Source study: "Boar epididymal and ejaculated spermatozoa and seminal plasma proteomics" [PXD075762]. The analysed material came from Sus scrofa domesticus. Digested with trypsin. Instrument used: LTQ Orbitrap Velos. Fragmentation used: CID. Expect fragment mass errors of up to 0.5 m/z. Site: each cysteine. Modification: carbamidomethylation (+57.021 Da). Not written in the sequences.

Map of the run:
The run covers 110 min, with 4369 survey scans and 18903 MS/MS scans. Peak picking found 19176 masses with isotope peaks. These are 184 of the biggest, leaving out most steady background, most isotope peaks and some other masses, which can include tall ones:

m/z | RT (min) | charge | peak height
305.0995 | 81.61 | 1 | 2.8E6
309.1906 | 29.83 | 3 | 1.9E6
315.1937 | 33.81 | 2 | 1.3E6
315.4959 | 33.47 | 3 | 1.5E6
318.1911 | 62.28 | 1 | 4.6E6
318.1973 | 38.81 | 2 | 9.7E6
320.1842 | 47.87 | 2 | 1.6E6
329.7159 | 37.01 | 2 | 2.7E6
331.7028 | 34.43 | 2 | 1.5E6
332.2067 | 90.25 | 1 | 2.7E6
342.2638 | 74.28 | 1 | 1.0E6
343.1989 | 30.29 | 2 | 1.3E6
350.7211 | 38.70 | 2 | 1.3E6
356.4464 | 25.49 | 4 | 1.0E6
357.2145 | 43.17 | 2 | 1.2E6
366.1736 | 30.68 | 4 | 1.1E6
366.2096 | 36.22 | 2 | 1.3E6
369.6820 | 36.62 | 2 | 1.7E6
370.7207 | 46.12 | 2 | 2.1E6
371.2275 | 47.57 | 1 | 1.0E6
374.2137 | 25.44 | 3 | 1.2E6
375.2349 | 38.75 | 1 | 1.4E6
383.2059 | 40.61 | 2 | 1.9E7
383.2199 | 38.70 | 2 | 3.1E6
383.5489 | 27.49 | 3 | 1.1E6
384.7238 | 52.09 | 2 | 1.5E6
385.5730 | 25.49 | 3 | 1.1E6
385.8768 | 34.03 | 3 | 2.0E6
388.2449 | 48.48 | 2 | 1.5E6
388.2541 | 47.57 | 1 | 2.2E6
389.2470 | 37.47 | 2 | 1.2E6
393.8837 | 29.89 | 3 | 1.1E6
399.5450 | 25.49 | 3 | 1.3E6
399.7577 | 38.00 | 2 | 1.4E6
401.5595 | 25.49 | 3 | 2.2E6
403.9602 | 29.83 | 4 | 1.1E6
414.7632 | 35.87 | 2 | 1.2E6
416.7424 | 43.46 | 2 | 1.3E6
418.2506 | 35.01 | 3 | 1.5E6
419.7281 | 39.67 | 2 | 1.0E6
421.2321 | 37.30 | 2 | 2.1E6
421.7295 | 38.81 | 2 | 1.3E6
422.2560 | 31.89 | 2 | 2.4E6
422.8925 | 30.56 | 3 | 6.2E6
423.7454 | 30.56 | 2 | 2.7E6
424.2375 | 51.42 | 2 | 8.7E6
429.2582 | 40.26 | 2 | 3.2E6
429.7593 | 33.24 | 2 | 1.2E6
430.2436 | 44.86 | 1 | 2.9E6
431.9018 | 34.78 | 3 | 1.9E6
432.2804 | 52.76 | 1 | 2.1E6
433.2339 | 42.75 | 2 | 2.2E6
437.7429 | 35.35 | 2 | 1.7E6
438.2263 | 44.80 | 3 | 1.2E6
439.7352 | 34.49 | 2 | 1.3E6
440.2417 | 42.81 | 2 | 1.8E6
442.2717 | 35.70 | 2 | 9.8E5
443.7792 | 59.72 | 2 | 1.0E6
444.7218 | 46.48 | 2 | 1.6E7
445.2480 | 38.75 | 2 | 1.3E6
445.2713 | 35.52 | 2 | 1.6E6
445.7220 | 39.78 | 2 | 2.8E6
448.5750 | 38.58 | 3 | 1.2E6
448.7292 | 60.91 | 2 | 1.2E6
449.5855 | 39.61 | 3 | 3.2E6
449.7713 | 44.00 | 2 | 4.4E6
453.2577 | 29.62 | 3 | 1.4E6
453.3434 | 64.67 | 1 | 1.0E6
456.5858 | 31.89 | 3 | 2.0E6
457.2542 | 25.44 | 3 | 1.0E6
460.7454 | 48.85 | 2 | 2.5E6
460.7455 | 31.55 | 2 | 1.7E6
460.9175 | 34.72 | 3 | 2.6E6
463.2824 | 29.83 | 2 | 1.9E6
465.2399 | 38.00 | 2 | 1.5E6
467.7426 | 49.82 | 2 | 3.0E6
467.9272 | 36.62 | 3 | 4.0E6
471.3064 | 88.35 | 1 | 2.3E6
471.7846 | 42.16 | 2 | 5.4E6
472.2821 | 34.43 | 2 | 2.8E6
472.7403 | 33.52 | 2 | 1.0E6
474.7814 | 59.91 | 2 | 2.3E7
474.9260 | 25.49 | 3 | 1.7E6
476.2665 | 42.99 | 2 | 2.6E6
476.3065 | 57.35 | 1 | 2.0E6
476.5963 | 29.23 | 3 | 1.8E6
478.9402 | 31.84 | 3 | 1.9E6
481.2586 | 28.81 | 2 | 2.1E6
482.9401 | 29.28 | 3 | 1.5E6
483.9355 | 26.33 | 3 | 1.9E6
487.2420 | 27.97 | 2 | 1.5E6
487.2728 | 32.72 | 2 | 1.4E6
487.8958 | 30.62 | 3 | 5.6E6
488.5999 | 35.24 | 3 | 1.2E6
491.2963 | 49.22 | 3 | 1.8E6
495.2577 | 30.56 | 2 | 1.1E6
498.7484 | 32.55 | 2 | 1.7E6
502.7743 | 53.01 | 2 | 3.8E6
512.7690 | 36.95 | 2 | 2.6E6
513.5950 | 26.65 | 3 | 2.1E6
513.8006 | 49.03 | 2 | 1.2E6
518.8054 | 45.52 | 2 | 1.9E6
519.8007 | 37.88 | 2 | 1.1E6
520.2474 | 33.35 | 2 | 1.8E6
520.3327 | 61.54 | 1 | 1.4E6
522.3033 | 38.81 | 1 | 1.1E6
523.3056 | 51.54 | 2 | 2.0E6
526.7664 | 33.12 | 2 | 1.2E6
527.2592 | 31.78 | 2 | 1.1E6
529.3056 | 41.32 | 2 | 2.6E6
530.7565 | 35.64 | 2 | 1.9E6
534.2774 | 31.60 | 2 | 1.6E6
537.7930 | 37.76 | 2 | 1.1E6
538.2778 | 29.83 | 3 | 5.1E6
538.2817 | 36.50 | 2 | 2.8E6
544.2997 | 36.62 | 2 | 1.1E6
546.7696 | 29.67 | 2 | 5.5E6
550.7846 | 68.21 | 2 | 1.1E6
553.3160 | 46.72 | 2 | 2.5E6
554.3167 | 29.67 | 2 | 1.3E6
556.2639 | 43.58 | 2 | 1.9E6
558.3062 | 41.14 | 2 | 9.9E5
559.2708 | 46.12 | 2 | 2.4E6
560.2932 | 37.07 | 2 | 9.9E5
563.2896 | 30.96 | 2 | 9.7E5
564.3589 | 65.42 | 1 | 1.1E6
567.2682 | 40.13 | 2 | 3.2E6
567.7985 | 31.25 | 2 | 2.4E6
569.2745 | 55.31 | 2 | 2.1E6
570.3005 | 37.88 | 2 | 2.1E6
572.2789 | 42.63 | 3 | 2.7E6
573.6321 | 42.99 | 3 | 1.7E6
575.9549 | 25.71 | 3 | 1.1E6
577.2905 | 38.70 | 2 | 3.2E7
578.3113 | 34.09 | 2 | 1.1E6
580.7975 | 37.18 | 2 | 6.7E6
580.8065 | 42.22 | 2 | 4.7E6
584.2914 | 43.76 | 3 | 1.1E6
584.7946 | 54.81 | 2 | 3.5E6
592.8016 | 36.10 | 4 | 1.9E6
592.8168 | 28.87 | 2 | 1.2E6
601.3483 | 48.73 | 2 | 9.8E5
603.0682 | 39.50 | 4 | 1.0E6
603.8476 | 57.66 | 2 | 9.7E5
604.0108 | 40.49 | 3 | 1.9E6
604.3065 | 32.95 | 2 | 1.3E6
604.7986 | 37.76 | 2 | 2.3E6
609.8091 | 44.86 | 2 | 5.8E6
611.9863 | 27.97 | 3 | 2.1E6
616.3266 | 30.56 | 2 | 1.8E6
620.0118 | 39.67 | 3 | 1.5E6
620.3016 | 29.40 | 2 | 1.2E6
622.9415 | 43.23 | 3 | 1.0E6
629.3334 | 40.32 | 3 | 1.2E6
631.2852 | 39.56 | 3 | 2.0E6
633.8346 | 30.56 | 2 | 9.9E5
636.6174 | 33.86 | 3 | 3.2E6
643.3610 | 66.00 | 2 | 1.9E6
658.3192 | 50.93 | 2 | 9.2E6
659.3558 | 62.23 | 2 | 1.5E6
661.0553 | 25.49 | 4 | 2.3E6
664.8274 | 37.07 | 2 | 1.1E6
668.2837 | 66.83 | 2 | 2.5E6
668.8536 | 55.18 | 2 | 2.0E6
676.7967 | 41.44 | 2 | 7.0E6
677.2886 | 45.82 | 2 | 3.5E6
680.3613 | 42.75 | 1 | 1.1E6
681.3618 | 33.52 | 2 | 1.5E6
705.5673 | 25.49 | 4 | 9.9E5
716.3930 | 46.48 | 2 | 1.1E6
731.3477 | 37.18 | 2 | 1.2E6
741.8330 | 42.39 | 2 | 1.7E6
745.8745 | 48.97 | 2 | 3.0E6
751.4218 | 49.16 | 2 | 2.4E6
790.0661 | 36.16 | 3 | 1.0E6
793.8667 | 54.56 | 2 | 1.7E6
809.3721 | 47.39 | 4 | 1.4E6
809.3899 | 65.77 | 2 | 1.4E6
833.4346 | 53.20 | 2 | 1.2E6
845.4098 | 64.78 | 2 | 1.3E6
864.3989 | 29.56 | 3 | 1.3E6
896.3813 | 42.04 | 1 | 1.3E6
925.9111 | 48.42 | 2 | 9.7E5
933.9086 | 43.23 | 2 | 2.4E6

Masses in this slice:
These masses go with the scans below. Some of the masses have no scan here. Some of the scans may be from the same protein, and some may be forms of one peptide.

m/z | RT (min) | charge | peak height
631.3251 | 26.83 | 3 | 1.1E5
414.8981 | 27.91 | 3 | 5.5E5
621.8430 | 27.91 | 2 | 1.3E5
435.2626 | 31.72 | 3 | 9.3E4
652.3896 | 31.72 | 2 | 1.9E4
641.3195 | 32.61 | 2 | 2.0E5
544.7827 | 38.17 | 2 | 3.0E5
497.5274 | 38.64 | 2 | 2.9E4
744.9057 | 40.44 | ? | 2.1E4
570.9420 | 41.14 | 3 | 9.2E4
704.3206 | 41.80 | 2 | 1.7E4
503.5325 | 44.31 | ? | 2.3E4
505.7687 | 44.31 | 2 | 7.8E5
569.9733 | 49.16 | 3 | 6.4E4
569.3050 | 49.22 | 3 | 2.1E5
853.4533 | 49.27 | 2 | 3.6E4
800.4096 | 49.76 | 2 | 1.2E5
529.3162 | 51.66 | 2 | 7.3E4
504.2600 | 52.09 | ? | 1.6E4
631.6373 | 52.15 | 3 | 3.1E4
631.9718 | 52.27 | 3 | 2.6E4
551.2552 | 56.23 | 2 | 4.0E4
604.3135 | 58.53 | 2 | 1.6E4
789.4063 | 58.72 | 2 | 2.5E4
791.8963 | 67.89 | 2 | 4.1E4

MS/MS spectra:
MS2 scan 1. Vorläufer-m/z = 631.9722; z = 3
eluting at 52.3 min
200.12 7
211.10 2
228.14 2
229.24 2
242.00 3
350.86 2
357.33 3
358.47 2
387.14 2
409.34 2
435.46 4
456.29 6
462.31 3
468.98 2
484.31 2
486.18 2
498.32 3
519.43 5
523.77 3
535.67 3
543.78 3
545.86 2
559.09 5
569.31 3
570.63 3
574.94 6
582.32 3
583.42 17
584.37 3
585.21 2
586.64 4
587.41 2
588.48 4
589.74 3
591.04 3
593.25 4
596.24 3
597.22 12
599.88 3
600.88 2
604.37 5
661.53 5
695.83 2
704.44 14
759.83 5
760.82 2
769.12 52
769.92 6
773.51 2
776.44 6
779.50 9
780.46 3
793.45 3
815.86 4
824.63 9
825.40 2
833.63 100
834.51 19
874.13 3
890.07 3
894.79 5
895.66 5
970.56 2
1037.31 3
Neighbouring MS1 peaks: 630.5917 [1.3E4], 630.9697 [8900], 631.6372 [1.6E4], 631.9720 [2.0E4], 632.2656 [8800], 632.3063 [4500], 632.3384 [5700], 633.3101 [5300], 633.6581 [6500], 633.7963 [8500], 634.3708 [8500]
Rank 1: NLEEEIQNYREEAQK picked at isotope +1 [0.99]
Annotated peaks:
* 200.12 = a2+
* 228.14 = b2+
* 357.33 = b3+
* 462.31 = y7++
* 486.18 = b4+
* 519.43 = y8++
* 583.42 = y9++
* 597.22 = b5-H2O+
* 604.37 = y5+
* 704.44 = y11++
* 769.12 = y12++
* 824.63 = y13-H2O++
* 833.63 = y13++
* 890.07 = y14++
* 970.56 = b8+

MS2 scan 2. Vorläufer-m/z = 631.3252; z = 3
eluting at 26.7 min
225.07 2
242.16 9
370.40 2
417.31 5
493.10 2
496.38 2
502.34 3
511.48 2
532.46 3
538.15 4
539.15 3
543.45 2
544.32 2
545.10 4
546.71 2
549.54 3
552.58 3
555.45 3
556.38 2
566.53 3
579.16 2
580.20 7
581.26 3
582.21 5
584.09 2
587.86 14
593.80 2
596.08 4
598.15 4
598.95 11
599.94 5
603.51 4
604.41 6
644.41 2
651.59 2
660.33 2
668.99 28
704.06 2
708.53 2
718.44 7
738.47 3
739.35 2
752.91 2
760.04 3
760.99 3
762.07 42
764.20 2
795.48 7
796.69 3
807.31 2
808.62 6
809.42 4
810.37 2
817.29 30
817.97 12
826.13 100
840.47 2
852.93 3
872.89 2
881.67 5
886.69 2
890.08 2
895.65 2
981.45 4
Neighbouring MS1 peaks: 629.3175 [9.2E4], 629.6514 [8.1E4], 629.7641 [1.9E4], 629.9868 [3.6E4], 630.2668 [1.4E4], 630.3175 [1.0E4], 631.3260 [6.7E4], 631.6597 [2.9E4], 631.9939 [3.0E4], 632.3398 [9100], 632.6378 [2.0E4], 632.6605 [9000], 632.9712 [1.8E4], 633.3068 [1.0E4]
Rank 1: IQQSVLNKGESQYNQR [0.99]
Annotated peaks:
* 242.16 = b2+
* 417.31 = y3+
* 549.54 = b10++
* 555.45 = y9++
* 580.20 = y4+
* 581.26 = y4+ isotope
* 587.86 = y15-H2O+++
* 668.99 = y11++
* 708.53 = y5+
* 718.44 = y12++
* 738.47 = b13++
* 762.07 = y13++
* 817.29 = y14-H2O++ or y14-NH3++
* 826.13 = y14++
* 890.08 = y15++
* 981.45 = y8+

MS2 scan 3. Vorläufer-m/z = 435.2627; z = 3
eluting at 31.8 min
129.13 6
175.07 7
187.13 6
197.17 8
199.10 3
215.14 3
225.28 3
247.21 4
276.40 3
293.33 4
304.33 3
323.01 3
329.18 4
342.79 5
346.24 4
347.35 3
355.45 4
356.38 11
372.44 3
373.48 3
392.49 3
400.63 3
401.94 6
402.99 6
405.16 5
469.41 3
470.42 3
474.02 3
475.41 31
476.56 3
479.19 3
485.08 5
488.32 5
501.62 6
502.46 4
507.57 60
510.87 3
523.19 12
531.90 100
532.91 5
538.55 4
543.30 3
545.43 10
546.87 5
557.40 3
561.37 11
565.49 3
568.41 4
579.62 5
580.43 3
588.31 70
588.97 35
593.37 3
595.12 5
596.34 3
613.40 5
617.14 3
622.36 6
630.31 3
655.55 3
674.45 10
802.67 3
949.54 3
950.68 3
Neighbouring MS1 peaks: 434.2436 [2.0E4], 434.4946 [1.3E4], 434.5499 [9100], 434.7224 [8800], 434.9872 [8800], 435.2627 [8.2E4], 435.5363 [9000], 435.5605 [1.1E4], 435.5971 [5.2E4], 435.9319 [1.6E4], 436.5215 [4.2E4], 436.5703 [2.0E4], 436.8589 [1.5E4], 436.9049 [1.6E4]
Rank 1: KIIFQLEKER [0.99]
Annotated peaks:
* 175.07 = y1+
* 304.33 = y2+
* 355.45 = b3+
* 372.44 = b6++
* 401.94 = y6++
* 475.41 = y7++
* 523.19 = y8-H2O++ or y8-NH3++
* 531.90 = y8++
* 543.30 = y4-H2O+
* 561.37 = y4+
* 565.49 = b9++
* 588.31 = y9++
* 630.31 = b5+
* 674.45 = y5+
* 949.54 = y7+

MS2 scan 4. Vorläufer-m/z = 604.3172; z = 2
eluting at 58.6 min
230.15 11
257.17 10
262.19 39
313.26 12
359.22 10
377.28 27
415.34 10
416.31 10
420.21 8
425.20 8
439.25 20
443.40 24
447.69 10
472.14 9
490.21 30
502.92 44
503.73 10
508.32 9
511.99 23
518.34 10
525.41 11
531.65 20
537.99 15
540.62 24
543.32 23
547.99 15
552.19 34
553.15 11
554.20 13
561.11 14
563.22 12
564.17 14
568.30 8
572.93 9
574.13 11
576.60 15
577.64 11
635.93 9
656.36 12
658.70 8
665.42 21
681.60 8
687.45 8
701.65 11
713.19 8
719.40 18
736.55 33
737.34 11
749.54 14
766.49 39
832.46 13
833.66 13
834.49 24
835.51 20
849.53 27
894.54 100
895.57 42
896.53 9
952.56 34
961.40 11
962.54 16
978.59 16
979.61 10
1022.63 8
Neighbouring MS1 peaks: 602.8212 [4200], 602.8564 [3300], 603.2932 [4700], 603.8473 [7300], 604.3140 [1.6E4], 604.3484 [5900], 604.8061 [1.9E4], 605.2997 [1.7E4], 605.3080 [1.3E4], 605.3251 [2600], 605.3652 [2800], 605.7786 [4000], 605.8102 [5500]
Rank 1: NDELALLYEK [0.90]
Annotated peaks:
* 230.15 = b2+
* 359.22 = b3+
* 439.25 = y3+
* 472.14 = b4+
* 490.21 = y8++
* 543.32 = b5+
* 552.19 = y4+
* 553.15 = y4+ isotope
* 656.36 = b6+
* 665.42 = y5+
* 719.40 = y6-NH3+
* 736.55 = y6+
* 849.53 = y7+
* 978.59 = y8+
* 979.61 = y8+ isotope

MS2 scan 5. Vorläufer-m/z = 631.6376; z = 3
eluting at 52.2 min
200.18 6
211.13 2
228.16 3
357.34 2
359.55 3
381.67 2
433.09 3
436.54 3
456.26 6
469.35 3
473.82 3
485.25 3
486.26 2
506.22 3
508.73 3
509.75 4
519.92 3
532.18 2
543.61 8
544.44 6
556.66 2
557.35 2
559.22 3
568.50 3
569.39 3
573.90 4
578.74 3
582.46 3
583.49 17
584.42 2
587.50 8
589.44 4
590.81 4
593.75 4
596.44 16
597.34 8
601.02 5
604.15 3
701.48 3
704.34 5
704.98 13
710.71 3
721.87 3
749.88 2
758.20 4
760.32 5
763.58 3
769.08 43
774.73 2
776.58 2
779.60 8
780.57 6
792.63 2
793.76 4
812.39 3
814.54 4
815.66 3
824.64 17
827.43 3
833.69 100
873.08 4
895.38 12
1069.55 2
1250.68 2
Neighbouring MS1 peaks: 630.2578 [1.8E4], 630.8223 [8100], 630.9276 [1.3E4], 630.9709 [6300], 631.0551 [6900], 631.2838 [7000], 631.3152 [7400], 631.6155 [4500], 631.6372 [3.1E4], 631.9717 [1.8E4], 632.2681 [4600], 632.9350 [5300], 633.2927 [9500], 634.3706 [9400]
Rank 1: NLEEEIQNYREEAQK [0.99]
Annotated peaks:
* 200.18 = a2+
* 211.13 = b2-NH3+
* 228.16 = b2+
* 357.34 = b3+
* 583.49 = y9++
* 604.15 = y5+
* 704.34 = y11++
* 769.08 = y12++
* 824.64 = y13-H2O++
* 833.69 = y13++

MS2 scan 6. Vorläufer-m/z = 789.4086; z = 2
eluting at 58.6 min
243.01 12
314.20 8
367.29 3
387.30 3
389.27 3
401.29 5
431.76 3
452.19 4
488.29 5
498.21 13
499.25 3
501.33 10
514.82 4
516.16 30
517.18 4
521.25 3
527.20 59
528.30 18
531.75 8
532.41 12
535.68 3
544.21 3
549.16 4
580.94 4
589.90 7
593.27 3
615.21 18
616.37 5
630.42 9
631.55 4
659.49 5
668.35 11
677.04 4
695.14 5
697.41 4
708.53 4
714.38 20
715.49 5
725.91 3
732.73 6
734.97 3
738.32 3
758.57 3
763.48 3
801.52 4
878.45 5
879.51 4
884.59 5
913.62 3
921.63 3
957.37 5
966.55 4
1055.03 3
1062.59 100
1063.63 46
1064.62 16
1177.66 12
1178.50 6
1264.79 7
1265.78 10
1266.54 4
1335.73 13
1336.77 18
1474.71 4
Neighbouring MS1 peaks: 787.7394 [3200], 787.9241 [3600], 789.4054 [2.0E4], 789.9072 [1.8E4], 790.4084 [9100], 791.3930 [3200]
Rank 1: LEASDPSTFELIQK [0.99]
Annotated peaks:
* 243.01 = b2+
* 314.20 = b3+
* 401.29 = b4+
* 488.29 = a5+
* 498.21 = b5-H2O+
* 501.33 = y4+
* 516.16 = b5+
* 517.18 = b5+ isotope
* 630.42 = y5+
* 631.55 = y5+ isotope
* 668.35 = y12++
* 801.52 = b8+
* 878.45 = y7+
* 1062.59 = y9+
* 1063.63 = y9+ isotope
* 1177.66 = y10+
* 1178.50 = y10+ isotope
* 1264.79 = y11+
* 1335.73 = y12+

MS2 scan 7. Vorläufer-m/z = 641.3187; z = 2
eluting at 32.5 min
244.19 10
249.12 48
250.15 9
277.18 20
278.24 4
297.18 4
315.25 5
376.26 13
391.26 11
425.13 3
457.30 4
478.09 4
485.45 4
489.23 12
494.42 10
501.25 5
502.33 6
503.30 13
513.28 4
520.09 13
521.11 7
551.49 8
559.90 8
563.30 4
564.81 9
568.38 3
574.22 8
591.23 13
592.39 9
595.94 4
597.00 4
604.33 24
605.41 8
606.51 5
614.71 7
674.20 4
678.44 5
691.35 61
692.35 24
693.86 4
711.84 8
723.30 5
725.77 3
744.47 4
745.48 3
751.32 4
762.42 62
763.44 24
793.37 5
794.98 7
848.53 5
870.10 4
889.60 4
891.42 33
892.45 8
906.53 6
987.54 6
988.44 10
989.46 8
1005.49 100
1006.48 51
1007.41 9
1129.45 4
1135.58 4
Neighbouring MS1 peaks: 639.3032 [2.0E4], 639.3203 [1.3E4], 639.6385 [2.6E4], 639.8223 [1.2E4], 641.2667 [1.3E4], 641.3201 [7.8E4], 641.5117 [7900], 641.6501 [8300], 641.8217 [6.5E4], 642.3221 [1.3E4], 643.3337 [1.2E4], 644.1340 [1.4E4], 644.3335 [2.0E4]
Rank 1: YINEASDLTQK [0.99]
Annotated peaks:
* 249.12 = a2+
* 277.18 = b2+
* 376.26 = y3+
* 391.26 = b3+
* 489.23 = y4+
* 494.42 = y9-H2O++
* 502.33 = b4-H2O+
* 503.30 = b4-NH3+ or y9++
* 520.09 = b4+
* 559.90 = y10++
* 563.30 = a5+
* 574.22 = b5-NH3+
* 591.23 = b5+
* 604.33 = y5+
* 605.41 = y5+ isotope
* 678.44 = b6+
* 691.35 = y6+
* 692.35 = y6+ isotope
* 744.47 = y7-H2O+
* 762.42 = y7+
* 763.44 = y7+ isotope
* 793.37 = b7+
* 891.42 = y8+
* 892.45 = y8+ isotope
* 906.53 = b8+
* 987.54 = y9-H2O+
* 988.44 = y9-NH3+
* 1005.49 = y9+
* 1006.48 = y9+ isotope
* 1135.58 = b10+

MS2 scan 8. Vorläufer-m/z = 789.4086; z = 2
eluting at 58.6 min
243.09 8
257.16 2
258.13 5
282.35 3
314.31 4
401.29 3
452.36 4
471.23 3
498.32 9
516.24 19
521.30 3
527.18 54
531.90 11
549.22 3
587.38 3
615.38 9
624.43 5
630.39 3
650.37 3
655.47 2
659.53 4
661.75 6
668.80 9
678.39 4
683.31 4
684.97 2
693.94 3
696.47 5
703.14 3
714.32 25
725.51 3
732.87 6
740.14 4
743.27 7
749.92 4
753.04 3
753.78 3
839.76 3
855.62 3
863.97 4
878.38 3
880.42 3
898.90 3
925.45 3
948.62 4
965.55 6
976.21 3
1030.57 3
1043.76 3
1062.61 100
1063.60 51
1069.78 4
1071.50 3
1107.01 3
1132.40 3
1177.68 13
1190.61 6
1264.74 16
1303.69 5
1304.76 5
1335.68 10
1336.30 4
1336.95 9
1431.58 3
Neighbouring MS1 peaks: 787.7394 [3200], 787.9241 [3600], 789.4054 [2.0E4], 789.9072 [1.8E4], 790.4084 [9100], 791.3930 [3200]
Same precursor as scan 6 and at about the same time. Recurring here: scan 6's b4+, b5+, y5+, y9+, y10+, y11+, y12+ and y12++.
Rank 1: LEASDPSTFELIQK [0.99]
Annotated peaks:
* 243.09 = b2+
* 257.16 = y2-H2O+
* 258.13 = y2-NH3+
* 314.31 = b3+
* 401.29 = b4+
* 498.32 = b5-H2O+
* 516.24 = b5+
* 531.90 = y9++
* 630.39 = y5+
* 668.80 = y12++
* 732.87 = y13++
* 965.55 = y8+
* 1062.61 = y9+
* 1063.60 = y9+ isotope
* 1177.68 = y10+
* 1190.61 = b11+
* 1264.74 = y11+
* 1303.69 = b12+
* 1304.76 = b12+ isotope
* 1335.68 = y12+
* 1431.58 = b13+

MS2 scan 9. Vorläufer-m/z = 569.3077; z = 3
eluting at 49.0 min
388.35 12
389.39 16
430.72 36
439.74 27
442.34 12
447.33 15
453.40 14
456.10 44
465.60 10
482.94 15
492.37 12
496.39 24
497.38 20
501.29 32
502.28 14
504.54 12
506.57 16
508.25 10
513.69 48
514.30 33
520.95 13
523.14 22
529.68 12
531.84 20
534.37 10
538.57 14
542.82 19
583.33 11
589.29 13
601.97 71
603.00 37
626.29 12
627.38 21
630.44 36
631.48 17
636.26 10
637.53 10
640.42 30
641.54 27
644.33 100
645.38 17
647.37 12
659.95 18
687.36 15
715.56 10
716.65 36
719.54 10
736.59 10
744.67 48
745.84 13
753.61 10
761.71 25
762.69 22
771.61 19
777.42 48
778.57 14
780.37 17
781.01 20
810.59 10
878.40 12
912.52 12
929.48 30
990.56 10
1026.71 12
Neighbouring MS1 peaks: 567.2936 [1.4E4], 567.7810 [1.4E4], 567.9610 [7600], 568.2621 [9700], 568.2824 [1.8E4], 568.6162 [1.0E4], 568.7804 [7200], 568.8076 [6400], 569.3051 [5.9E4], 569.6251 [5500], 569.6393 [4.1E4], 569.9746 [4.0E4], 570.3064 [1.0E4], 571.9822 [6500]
Relative to scan 6, this peptide measures about 128.10 Da heavier. The peaks in common include scan 6's y4+ and y5+. Shifted by that mass: scan 6's b3+ to 442.34 (b4+ here), b5+ to 644.33 (b6+ here), b8+ to 929.48 (b9+ here).
Rank 1: KLEASDPSTFELIQK [0.99]
Annotated peaks:
* 388.35 = y3+
* 439.74 = y7++
* 442.34 = b4+
* 501.29 = y4+
* 502.28 = y4+ isotope
* 531.84 = y9++
* 589.29 = y10++
* 626.29 = b6-H2O+
* 630.44 = y5+
* 631.48 = y5+ isotope
* 644.33 = b6+
* 645.38 = b6+ isotope
* 716.65 = b13++
* 777.42 = y6+
* 778.57 = y6+ isotope
* 780.37 = b14++ or y14-H2O++
* 929.48 = b9+

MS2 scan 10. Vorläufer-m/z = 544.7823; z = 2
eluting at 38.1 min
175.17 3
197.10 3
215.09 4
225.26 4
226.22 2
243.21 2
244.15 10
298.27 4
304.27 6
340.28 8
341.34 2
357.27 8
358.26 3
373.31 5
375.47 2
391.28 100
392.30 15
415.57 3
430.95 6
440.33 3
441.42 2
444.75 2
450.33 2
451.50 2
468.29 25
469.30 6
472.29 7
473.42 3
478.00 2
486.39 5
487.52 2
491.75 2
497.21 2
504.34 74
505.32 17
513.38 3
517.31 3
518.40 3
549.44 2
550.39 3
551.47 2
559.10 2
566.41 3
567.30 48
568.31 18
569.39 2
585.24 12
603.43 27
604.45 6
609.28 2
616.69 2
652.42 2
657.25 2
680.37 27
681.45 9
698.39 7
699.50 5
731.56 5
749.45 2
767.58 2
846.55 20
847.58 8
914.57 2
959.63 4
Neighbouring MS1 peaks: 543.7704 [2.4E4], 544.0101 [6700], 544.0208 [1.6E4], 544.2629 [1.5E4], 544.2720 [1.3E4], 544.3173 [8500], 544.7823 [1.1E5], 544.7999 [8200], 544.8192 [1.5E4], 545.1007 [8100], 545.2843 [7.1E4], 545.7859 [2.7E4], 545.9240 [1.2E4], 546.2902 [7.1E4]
Rank 1: ELDQVISER [0.99]
Annotated peaks:
* 175.17 = y1+
* 225.26 = b2-H2O+
* 243.21 = b2+
* 304.27 = y2+
* 340.28 = b3-H2O+
* 358.26 = b3+
* 373.31 = y3-H2O+
* 391.28 = y3+
* 392.30 = y3+ isotope
* 468.29 = b4-H2O+
* 504.34 = y4+
* 505.32 = y4+ isotope
* 567.30 = b5-H2O+
* 585.24 = b5+
* 603.43 = y5+
* 604.45 = y5+ isotope
* 680.37 = b6-H2O+
* 698.39 = b6+
* 731.56 = y6+
* 846.55 = y7+
* 847.58 = y7+ isotope
* 914.57 = b8+
* 959.63 = y8+

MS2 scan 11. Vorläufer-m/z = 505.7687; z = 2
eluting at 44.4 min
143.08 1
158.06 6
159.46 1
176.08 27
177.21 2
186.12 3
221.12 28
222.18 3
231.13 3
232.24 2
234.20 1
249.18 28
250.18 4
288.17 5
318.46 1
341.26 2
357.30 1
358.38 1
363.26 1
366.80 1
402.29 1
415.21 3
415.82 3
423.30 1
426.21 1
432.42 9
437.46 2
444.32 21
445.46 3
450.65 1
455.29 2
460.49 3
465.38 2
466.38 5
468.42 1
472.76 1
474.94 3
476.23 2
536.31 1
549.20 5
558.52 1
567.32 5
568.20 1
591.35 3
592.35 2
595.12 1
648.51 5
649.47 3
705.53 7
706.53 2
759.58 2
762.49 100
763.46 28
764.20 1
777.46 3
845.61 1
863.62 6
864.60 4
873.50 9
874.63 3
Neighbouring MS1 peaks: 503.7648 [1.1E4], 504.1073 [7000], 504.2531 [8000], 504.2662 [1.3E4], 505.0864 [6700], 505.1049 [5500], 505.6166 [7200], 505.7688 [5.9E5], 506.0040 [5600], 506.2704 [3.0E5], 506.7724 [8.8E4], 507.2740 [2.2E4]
Rank 1: FTGGGFPLSK [0.99]
Annotated peaks:
* 221.12 = a2+
* 231.13 = b2-H2O+
* 249.18 = b2+
* 288.17 = b3-H2O+
* 432.42 = y9++
* 444.32 = y4+
* 445.46 = y4+ isotope
* 567.32 = b6+
* 568.20 = b6+ isotope
* 591.35 = y5+
* 648.51 = y6+
* 705.53 = y7+
* 706.53 = y7+ isotope
* 762.49 = y8+
* 763.46 = y8+ isotope
* 777.46 = b8+
* 863.62 = y9+

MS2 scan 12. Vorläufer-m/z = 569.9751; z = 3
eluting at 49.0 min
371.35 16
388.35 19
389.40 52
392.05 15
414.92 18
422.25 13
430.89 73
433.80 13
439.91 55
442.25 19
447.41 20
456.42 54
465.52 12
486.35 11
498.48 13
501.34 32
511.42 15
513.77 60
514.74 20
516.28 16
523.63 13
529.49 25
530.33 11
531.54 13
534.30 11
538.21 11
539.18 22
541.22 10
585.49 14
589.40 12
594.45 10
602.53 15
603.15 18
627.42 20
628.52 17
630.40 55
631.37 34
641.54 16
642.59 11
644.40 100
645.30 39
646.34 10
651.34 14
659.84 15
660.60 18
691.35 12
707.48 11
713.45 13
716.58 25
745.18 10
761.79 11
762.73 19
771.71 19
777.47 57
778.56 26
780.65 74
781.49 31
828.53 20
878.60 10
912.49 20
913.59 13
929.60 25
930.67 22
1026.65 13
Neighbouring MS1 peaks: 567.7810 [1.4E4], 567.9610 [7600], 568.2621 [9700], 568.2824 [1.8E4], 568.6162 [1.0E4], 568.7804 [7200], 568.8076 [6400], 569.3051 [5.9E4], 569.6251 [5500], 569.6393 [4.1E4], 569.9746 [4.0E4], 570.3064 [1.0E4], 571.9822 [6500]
Rank 1: KLEASDPSTFELIQK picked at isotope +2 [0.99]
Annotated peaks:
* 371.35 = b3+ or b7++
* 388.35 = y3+
* 389.40 = y6++
* 414.92 = b8++
* 439.91 = y7++
* 442.25 = b4+
* 456.42 = b9-H2O++
* 465.52 = b9++
* 501.34 = y4+
* 529.49 = b5+
* 530.33 = b5+ isotope
* 539.18 = b10++
* 589.40 = y10++
* 630.40 = y5+
* 644.40 = b6+
* 645.30 = b6+ isotope
* 716.58 = b13++
* 777.47 = y6+
* 778.56 = y6+ isotope
* 780.65 = b14++
* 828.53 = b8+
* 878.60 = y7+
* 929.60 = b9+

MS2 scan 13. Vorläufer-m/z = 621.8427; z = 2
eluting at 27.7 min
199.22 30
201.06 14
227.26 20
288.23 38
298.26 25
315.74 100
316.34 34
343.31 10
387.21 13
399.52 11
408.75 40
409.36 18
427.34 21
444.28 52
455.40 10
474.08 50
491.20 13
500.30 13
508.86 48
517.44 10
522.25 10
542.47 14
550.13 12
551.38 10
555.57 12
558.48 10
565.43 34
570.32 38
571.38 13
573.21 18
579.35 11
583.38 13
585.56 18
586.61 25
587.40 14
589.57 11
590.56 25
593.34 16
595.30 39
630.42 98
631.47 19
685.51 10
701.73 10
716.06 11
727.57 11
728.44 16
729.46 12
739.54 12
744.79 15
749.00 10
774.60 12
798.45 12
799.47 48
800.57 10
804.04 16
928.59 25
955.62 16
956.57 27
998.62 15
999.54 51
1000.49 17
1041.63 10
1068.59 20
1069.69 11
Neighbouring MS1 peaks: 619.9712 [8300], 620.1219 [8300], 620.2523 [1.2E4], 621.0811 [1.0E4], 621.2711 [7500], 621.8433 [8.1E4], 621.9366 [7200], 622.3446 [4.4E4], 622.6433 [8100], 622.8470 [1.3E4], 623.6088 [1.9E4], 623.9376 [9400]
Rank 1: IIAEADGERLR [0.99]
Annotated peaks:
* 199.22 = a2+
* 227.26 = b2+
* 288.23 = y2+
* 298.26 = b3+
* 315.74 = y5++
* 408.75 = y7++
* 427.34 = b4+
* 444.28 = y3+
* 508.86 = y9++
* 565.43 = y10++
* 595.30 = b6-H2O+
* 630.42 = y5+
* 631.47 = y5+ isotope
* 728.44 = y6-NH3+
* 798.45 = y7-H2O+
* 799.47 = b8+
* 800.57 = b8+ isotope
* 955.62 = b9+
* 999.54 = y9-NH3+
* 1000.49 = y9-NH3+ isotope
* 1068.59 = b10+
* 1069.69 = b10+ isotope

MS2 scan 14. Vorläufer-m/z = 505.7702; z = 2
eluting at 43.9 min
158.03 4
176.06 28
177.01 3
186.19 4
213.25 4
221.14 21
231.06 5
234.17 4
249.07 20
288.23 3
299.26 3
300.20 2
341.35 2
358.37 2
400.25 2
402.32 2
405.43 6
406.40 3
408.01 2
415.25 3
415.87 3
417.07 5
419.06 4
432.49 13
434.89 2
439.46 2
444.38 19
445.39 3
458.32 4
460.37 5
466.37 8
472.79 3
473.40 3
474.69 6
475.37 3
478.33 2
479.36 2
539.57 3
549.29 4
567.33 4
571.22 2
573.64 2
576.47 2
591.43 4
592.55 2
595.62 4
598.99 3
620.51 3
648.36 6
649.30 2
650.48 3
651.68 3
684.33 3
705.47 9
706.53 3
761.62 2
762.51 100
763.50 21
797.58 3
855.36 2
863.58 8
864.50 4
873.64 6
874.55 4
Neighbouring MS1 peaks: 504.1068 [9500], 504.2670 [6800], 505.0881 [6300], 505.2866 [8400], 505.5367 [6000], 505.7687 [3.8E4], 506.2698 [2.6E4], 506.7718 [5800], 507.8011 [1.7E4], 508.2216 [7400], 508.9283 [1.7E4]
Same precursor as scan 11. Shared peaks include scan 11's b6+, y4+, y5+, y6+, y7+, y8+, y9+ and y9++.
Rank 1: FTGGGFPLSK [0.99]
Annotated peaks:
* 221.14 = a2+
* 234.17 = y2+
* 249.07 = b2+
* 288.23 = b3-H2O+
* 402.32 = b5-H2O+
* 432.49 = y9++
* 444.38 = y4+
* 445.39 = y4+ isotope
* 549.29 = b6-H2O+
* 567.33 = b6+
* 591.43 = y5+
* 648.36 = y6+
* 649.30 = y6+ isotope
* 705.47 = y7+
* 706.53 = y7+ isotope
* 762.51 = y8+
* 763.50 = y8+ isotope
* 863.58 = y9+
* 864.50 = b9+

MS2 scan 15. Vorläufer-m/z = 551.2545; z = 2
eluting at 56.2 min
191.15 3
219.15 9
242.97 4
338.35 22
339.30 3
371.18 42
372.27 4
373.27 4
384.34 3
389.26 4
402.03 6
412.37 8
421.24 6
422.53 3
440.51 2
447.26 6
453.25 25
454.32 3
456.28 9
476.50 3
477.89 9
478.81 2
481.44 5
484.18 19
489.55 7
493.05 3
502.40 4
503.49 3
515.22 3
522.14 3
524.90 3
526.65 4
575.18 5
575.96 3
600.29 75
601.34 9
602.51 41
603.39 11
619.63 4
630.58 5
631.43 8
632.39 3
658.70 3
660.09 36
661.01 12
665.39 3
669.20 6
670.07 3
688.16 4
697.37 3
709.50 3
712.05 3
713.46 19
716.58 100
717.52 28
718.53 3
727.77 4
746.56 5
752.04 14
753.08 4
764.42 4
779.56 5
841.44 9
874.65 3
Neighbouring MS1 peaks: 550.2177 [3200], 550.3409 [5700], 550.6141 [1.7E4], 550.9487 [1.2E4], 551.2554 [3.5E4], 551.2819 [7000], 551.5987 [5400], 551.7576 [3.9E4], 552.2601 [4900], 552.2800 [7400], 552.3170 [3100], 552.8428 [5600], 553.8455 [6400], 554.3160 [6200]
Rank 1: EMQIFDYR [0.99]
Annotated peaks:
* 338.35 = y2+
* 371.18 = b3-H2O+
* 389.26 = b3+
* 453.25 = y3+
* 454.32 = y3+ isotope
* 477.89 = y7-H2O++
* 484.18 = b4-H2O+
* 502.40 = b4+
* 600.29 = y4+
* 601.34 = y4+ isotope
* 631.43 = b5-H2O+
* 713.46 = y5+
* 764.42 = b6+
* 841.44 = y6+

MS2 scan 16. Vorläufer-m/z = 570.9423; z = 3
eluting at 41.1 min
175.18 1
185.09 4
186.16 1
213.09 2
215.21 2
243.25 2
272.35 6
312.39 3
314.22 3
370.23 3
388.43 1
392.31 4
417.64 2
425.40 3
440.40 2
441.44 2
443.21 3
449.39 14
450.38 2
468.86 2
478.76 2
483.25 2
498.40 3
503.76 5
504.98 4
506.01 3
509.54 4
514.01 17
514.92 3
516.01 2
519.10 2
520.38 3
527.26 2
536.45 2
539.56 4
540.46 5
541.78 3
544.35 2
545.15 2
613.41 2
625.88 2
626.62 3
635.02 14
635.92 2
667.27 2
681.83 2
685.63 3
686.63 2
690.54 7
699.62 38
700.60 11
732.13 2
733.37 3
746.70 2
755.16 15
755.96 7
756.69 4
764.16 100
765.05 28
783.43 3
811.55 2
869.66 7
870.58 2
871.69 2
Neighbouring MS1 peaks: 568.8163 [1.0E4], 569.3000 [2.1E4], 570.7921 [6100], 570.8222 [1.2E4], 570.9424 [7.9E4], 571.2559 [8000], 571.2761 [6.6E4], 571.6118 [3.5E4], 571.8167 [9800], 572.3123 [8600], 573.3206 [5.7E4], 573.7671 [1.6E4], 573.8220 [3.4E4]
Rank 1: ALEEELENPM(ox)NIHR [0.99]
Annotated peaks:
* 185.09 = b2+
* 312.39 = y2+
* 314.22 = b3+
* 443.21 = b4+
* 449.39 = y7++
* 514.01 = y8++
* 539.56 = y4+
* 635.02 = y10++ or b11-H2O++
* 699.62 = y11++
* 755.16 = y12-H2O++
* 764.16 = y12++
* 783.43 = y6+

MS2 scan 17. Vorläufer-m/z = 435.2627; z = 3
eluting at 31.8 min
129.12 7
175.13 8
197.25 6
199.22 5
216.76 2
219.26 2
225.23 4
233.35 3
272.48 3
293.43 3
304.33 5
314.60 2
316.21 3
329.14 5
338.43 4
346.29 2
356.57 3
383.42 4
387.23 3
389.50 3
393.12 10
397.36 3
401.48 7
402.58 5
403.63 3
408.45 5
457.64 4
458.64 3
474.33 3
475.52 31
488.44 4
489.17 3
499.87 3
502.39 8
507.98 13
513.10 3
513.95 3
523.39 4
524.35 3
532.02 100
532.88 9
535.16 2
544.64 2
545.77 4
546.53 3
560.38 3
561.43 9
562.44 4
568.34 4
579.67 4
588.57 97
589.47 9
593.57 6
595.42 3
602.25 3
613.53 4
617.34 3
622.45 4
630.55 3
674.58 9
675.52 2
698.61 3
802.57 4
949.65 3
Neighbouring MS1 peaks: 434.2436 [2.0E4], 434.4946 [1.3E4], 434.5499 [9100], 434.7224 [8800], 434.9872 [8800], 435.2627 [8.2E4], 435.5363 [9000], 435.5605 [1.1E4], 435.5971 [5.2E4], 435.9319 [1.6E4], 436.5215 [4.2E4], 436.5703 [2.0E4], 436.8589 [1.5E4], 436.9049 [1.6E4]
Same precursor as scan 3 and at about the same time. Recurring here: scan 3's y1+, y2+, y4+, y5+, y7+, y7++, y8++ and y9++.
Rank 1: KIIFQLEKER [0.99]
Annotated peaks:
* 175.13 = y1+
* 304.33 = y2+
* 475.52 = y7++
* 502.39 = b4+
* 532.02 = y8++
* 561.43 = y4+
* 562.44 = y4+ isotope
* 588.57 = y9++
* 630.55 = b5+
* 674.58 = y5+
* 675.52 = y5+ isotope
* 802.57 = y6+
* 949.65 = y7+

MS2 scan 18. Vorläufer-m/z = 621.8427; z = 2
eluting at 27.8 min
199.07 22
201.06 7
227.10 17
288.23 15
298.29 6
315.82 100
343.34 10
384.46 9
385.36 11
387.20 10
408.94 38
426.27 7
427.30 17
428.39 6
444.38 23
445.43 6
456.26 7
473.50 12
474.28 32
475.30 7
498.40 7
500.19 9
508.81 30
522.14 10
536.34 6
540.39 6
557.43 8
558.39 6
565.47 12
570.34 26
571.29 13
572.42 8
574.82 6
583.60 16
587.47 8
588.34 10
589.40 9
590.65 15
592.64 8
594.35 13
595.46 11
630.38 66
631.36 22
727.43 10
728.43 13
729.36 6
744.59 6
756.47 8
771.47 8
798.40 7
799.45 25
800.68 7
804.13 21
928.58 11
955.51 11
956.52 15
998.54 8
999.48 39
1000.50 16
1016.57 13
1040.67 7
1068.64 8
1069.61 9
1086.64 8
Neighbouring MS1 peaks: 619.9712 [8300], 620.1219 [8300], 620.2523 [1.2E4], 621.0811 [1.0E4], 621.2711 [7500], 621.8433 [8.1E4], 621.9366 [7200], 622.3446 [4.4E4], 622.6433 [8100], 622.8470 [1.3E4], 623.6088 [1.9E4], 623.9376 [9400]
Same precursor as scan 13 and at about the same time. Shared peaks include scan 13's b10+, y2+, y3+, y5+, y5++, y7++, y9++ and y10++.
Rank 1: IIAEADGERLR [0.99]
Annotated peaks:
* 227.10 = b2+
* 288.23 = y2+
* 298.29 = b3+
* 315.82 = y5++
* 408.94 = y7++
* 426.27 = y3-H2O+
* 427.30 = b4+
* 428.39 = b4+ isotope
* 444.38 = y3+
* 445.43 = y3+ isotope
* 473.50 = y8++
* 498.40 = b5+
* 508.81 = y9++
* 565.47 = y10++
* 630.38 = y5+
* 631.36 = y5+ isotope
* 727.43 = y6-H2O+
* 728.43 = y6-NH3+
* 729.36 = y6-NH3+ isotope
* 771.47 = a8+
* 798.40 = y7-H2O+
* 799.45 = b8+
* 955.51 = b9+
* 998.54 = y9-H2O+
* 1016.57 = y9+
* 1040.67 = a10+
* 1068.64 = b10+

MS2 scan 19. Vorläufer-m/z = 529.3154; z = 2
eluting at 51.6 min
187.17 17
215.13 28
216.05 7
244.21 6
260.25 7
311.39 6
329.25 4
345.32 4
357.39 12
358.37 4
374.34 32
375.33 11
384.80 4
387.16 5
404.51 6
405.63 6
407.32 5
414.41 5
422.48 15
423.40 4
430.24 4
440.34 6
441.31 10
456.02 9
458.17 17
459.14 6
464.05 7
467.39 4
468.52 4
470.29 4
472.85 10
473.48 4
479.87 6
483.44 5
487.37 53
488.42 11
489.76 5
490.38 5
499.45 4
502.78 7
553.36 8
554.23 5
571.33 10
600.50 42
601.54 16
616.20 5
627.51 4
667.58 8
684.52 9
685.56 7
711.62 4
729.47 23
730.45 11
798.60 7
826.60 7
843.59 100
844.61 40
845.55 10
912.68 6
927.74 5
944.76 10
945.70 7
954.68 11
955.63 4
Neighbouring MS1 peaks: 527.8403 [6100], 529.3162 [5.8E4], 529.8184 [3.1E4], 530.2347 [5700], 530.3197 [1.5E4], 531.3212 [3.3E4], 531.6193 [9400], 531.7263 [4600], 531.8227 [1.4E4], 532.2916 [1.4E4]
Rank 1: LTNELLNLK [0.99]
Annotated peaks:
* 187.17 = a2+
* 215.13 = b2+
* 244.21 = y4++
* 260.25 = y2+
* 329.25 = b3+
* 374.34 = y3+
* 375.33 = y3+ isotope
* 422.48 = y7++
* 430.24 = a4+
* 440.34 = b4-H2O+
* 441.31 = b4-NH3+
* 458.17 = b4+
* 459.14 = b4+ isotope
* 470.29 = y4-NH3+
* 472.85 = y8++
* 487.37 = y4+
* 488.42 = y4+ isotope
* 553.36 = b5-H2O+
* 571.33 = b5+
* 600.50 = y5+
* 601.54 = y5+ isotope
* 684.52 = b6+
* 729.47 = y6+
* 730.45 = y6+ isotope
* 798.60 = b7+
* 826.60 = y7-NH3+
* 843.59 = y7+
* 844.61 = y7+ isotope
* 944.76 = y8+
* 945.70 = y8+ isotope

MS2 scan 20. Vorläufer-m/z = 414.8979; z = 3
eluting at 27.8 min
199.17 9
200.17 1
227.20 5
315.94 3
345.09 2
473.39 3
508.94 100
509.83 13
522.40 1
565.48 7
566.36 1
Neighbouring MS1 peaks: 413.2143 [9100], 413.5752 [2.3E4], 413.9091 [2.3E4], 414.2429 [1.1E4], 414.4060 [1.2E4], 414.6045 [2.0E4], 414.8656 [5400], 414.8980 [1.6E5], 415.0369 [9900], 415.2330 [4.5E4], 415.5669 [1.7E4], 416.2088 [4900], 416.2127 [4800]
Same neutral mass as scan 13, at another charge and at about the same time. The peaks in common include scan 13's b2+, y9++ and y10++.
Rank 1: IIAEADGERLR [0.90]
Annotated peaks:
* 199.17 = a2+
* 227.20 = b2+
* 473.39 = y8++
* 508.94 = y9++
* 565.48 = y10++

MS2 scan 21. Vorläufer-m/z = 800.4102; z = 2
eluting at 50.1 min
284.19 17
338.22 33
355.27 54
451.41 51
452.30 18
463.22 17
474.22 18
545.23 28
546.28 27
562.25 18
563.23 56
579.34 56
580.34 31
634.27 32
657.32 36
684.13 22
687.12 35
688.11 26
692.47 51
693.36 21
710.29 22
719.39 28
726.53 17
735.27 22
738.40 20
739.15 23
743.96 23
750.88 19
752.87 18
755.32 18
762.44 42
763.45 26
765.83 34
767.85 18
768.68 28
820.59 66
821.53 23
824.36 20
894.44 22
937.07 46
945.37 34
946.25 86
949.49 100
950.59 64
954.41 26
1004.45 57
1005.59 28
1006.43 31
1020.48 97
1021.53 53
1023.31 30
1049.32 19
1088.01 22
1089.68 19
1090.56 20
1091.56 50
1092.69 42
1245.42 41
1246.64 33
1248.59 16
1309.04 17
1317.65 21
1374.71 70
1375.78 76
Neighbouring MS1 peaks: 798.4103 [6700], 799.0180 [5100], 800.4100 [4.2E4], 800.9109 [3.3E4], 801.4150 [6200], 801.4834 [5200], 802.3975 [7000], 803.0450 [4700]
Rank 1: QPGPEAAEQLQIYR [0.99]
Annotated peaks:
* 338.22 = y2+
* 451.41 = y3+
* 452.30 = y3+ isotope
* 562.25 = b6-H2O+
* 563.23 = b6-NH3+
* 579.34 = y4+
* 692.47 = y5+
* 693.36 = y5+ isotope
* 820.59 = y6+
* 821.53 = y6+ isotope
* 949.49 = y7+
* 950.59 = y7+ isotope
* 1020.48 = y8+
* 1091.56 = y9+
* 1092.69 = y9+ isotope
* 1317.65 = y11+
* 1374.71 = y12+
* 1375.78 = y12+ isotope

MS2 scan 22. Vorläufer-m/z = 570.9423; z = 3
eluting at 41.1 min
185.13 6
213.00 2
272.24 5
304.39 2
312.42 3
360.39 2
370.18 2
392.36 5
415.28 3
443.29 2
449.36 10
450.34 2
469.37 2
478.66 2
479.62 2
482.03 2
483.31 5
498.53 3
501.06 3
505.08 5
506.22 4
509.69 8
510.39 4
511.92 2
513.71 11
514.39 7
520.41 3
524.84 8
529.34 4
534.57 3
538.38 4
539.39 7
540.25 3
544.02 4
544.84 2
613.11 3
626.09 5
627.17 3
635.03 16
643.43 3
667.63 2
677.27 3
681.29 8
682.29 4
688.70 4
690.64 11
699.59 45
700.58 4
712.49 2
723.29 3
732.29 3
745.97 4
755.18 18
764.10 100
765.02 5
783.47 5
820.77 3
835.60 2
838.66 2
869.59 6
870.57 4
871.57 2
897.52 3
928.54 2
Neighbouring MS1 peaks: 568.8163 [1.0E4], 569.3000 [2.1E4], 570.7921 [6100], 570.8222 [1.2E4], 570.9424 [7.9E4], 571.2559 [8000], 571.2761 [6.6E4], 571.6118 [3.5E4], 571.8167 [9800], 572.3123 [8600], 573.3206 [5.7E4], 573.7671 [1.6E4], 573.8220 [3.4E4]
The same precursor as scan 16 and at about the same time. The peaks in common include that scan's b2+, b4+, y4+, y6+, y7++, y11++ and y12++.
Rank 1: ALEEELENPM(ox)NIHR [0.99]
Annotated peaks:
* 185.13 = b2+
* 443.29 = b4+
* 449.36 = y7++
* 513.71 = y8++ or b9++
* 539.39 = y4+
* 540.25 = y4+ isotope
* 635.03 = y10++ or b11-H2O++
* 690.64 = y11-H2O++
* 699.59 = y11++
* 755.18 = y12-H2O++
* 764.10 = y12++
* 783.47 = y6+
* 897.52 = y7+
* 928.54 = b8+

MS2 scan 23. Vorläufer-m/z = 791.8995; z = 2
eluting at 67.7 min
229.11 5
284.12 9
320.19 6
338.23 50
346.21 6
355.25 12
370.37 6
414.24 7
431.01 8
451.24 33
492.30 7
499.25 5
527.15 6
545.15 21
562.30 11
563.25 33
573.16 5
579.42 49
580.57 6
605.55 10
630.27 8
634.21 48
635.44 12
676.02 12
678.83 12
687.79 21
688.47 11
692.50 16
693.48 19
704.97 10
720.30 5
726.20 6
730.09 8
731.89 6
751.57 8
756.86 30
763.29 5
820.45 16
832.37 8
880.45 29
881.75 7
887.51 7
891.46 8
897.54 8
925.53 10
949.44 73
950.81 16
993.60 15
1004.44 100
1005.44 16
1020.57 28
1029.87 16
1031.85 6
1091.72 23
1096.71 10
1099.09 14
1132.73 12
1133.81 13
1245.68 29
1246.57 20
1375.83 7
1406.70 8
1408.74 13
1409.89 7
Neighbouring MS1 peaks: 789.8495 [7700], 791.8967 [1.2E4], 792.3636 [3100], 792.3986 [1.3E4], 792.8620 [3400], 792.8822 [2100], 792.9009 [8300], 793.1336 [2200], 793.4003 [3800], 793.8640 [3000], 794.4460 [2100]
Against scan 21, this peptide measures about 17.02 Da lighter. The peaks in common include scan 21's y2+, y3+, y4+, y5+, y6+, y7+, y8+ and y9+.
Rank 1: (pyro)-QPGPEAAEQLQIYR [0.99]
Annotated peaks:
* 320.19 = y2-H2O+
* 338.23 = y2+
* 346.21 = b4-NH3+
* 451.24 = y3+
* 492.30 = b5+
* 545.15 = b6-H2O+
* 562.30 = y4-NH3+
* 563.25 = b6+
* 579.42 = y4+
* 580.57 = y4+ isotope
* 634.21 = b7+
* 687.79 = y12++
* 692.50 = y5+
* 763.29 = b8+
* 820.45 = y6+
* 891.46 = b9+
* 949.44 = y7+
* 1004.44 = b10+
* 1005.44 = b10+ isotope
* 1020.57 = y8+
* 1091.72 = y9+
* 1132.73 = b11+
* 1245.68 = b12+
* 1246.57 = b12+ isotope
* 1408.74 = b13+
* 1409.89 = b13+ isotope

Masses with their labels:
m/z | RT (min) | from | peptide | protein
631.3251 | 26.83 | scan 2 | IQQSVLNKGESQYNQR | CFAP58
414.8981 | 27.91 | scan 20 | IIAEADGERLR | CFAP58
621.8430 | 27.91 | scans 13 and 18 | IIAEADGERLR | CFAP58
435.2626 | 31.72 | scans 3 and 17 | KIIFQLEKER | CFAP58
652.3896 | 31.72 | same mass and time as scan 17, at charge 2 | KIIFQLEKER | CFAP58
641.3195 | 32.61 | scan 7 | YINEASDLTQK | CFAP58
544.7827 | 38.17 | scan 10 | ELDQVISER | CFAP58
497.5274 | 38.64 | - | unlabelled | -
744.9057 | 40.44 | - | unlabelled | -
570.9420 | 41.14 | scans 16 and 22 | ALEEELENPM(ox)NIHR | CFAP58
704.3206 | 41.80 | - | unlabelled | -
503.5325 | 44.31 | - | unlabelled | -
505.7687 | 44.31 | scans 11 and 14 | FTGGGFPLSK | CFAP58
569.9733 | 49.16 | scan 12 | KLEASDPSTFELIQK picked at isotope +2 | CFAP58
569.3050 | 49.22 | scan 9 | KLEASDPSTFELIQK | CFAP58
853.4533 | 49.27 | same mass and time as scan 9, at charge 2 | KLEASDPSTFELIQK | CFAP58
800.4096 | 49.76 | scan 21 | QPGPEAAEQLQIYR | CFAP58
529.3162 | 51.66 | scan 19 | LTNELLNLK | CFAP58
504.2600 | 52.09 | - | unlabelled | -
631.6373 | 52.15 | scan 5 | NLEEEIQNYREEAQK | CFAP58
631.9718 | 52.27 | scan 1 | NLEEEIQNYREEAQK picked at isotope +1 | CFAP58
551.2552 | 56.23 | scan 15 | EMQIFDYR | CFAP58
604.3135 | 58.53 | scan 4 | NDELALLYEK | CFAP58
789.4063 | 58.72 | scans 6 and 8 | LEASDPSTFELIQK | CFAP58
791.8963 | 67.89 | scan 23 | (pyro)-QPGPEAAEQLQIYR | CFAP58

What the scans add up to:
- Scans 1, 2, 3, 4, 5, 6, 7, 8, 9, 10, 11, 12, 13, 14, 15, 16, 17, 18, 19, 20, 21, 22 and 23: 14 peptides of Cilia and flagella associated protein 58 (CFAP58, A0A8D0IEL4). These scans cover residues 416-430, 433-442, 445-455, 467-474, 588-598, 602-610, 621-630, 633-648, 699-712, 715-729, 768-781, 815-823 and 858-867 of its 873 residues.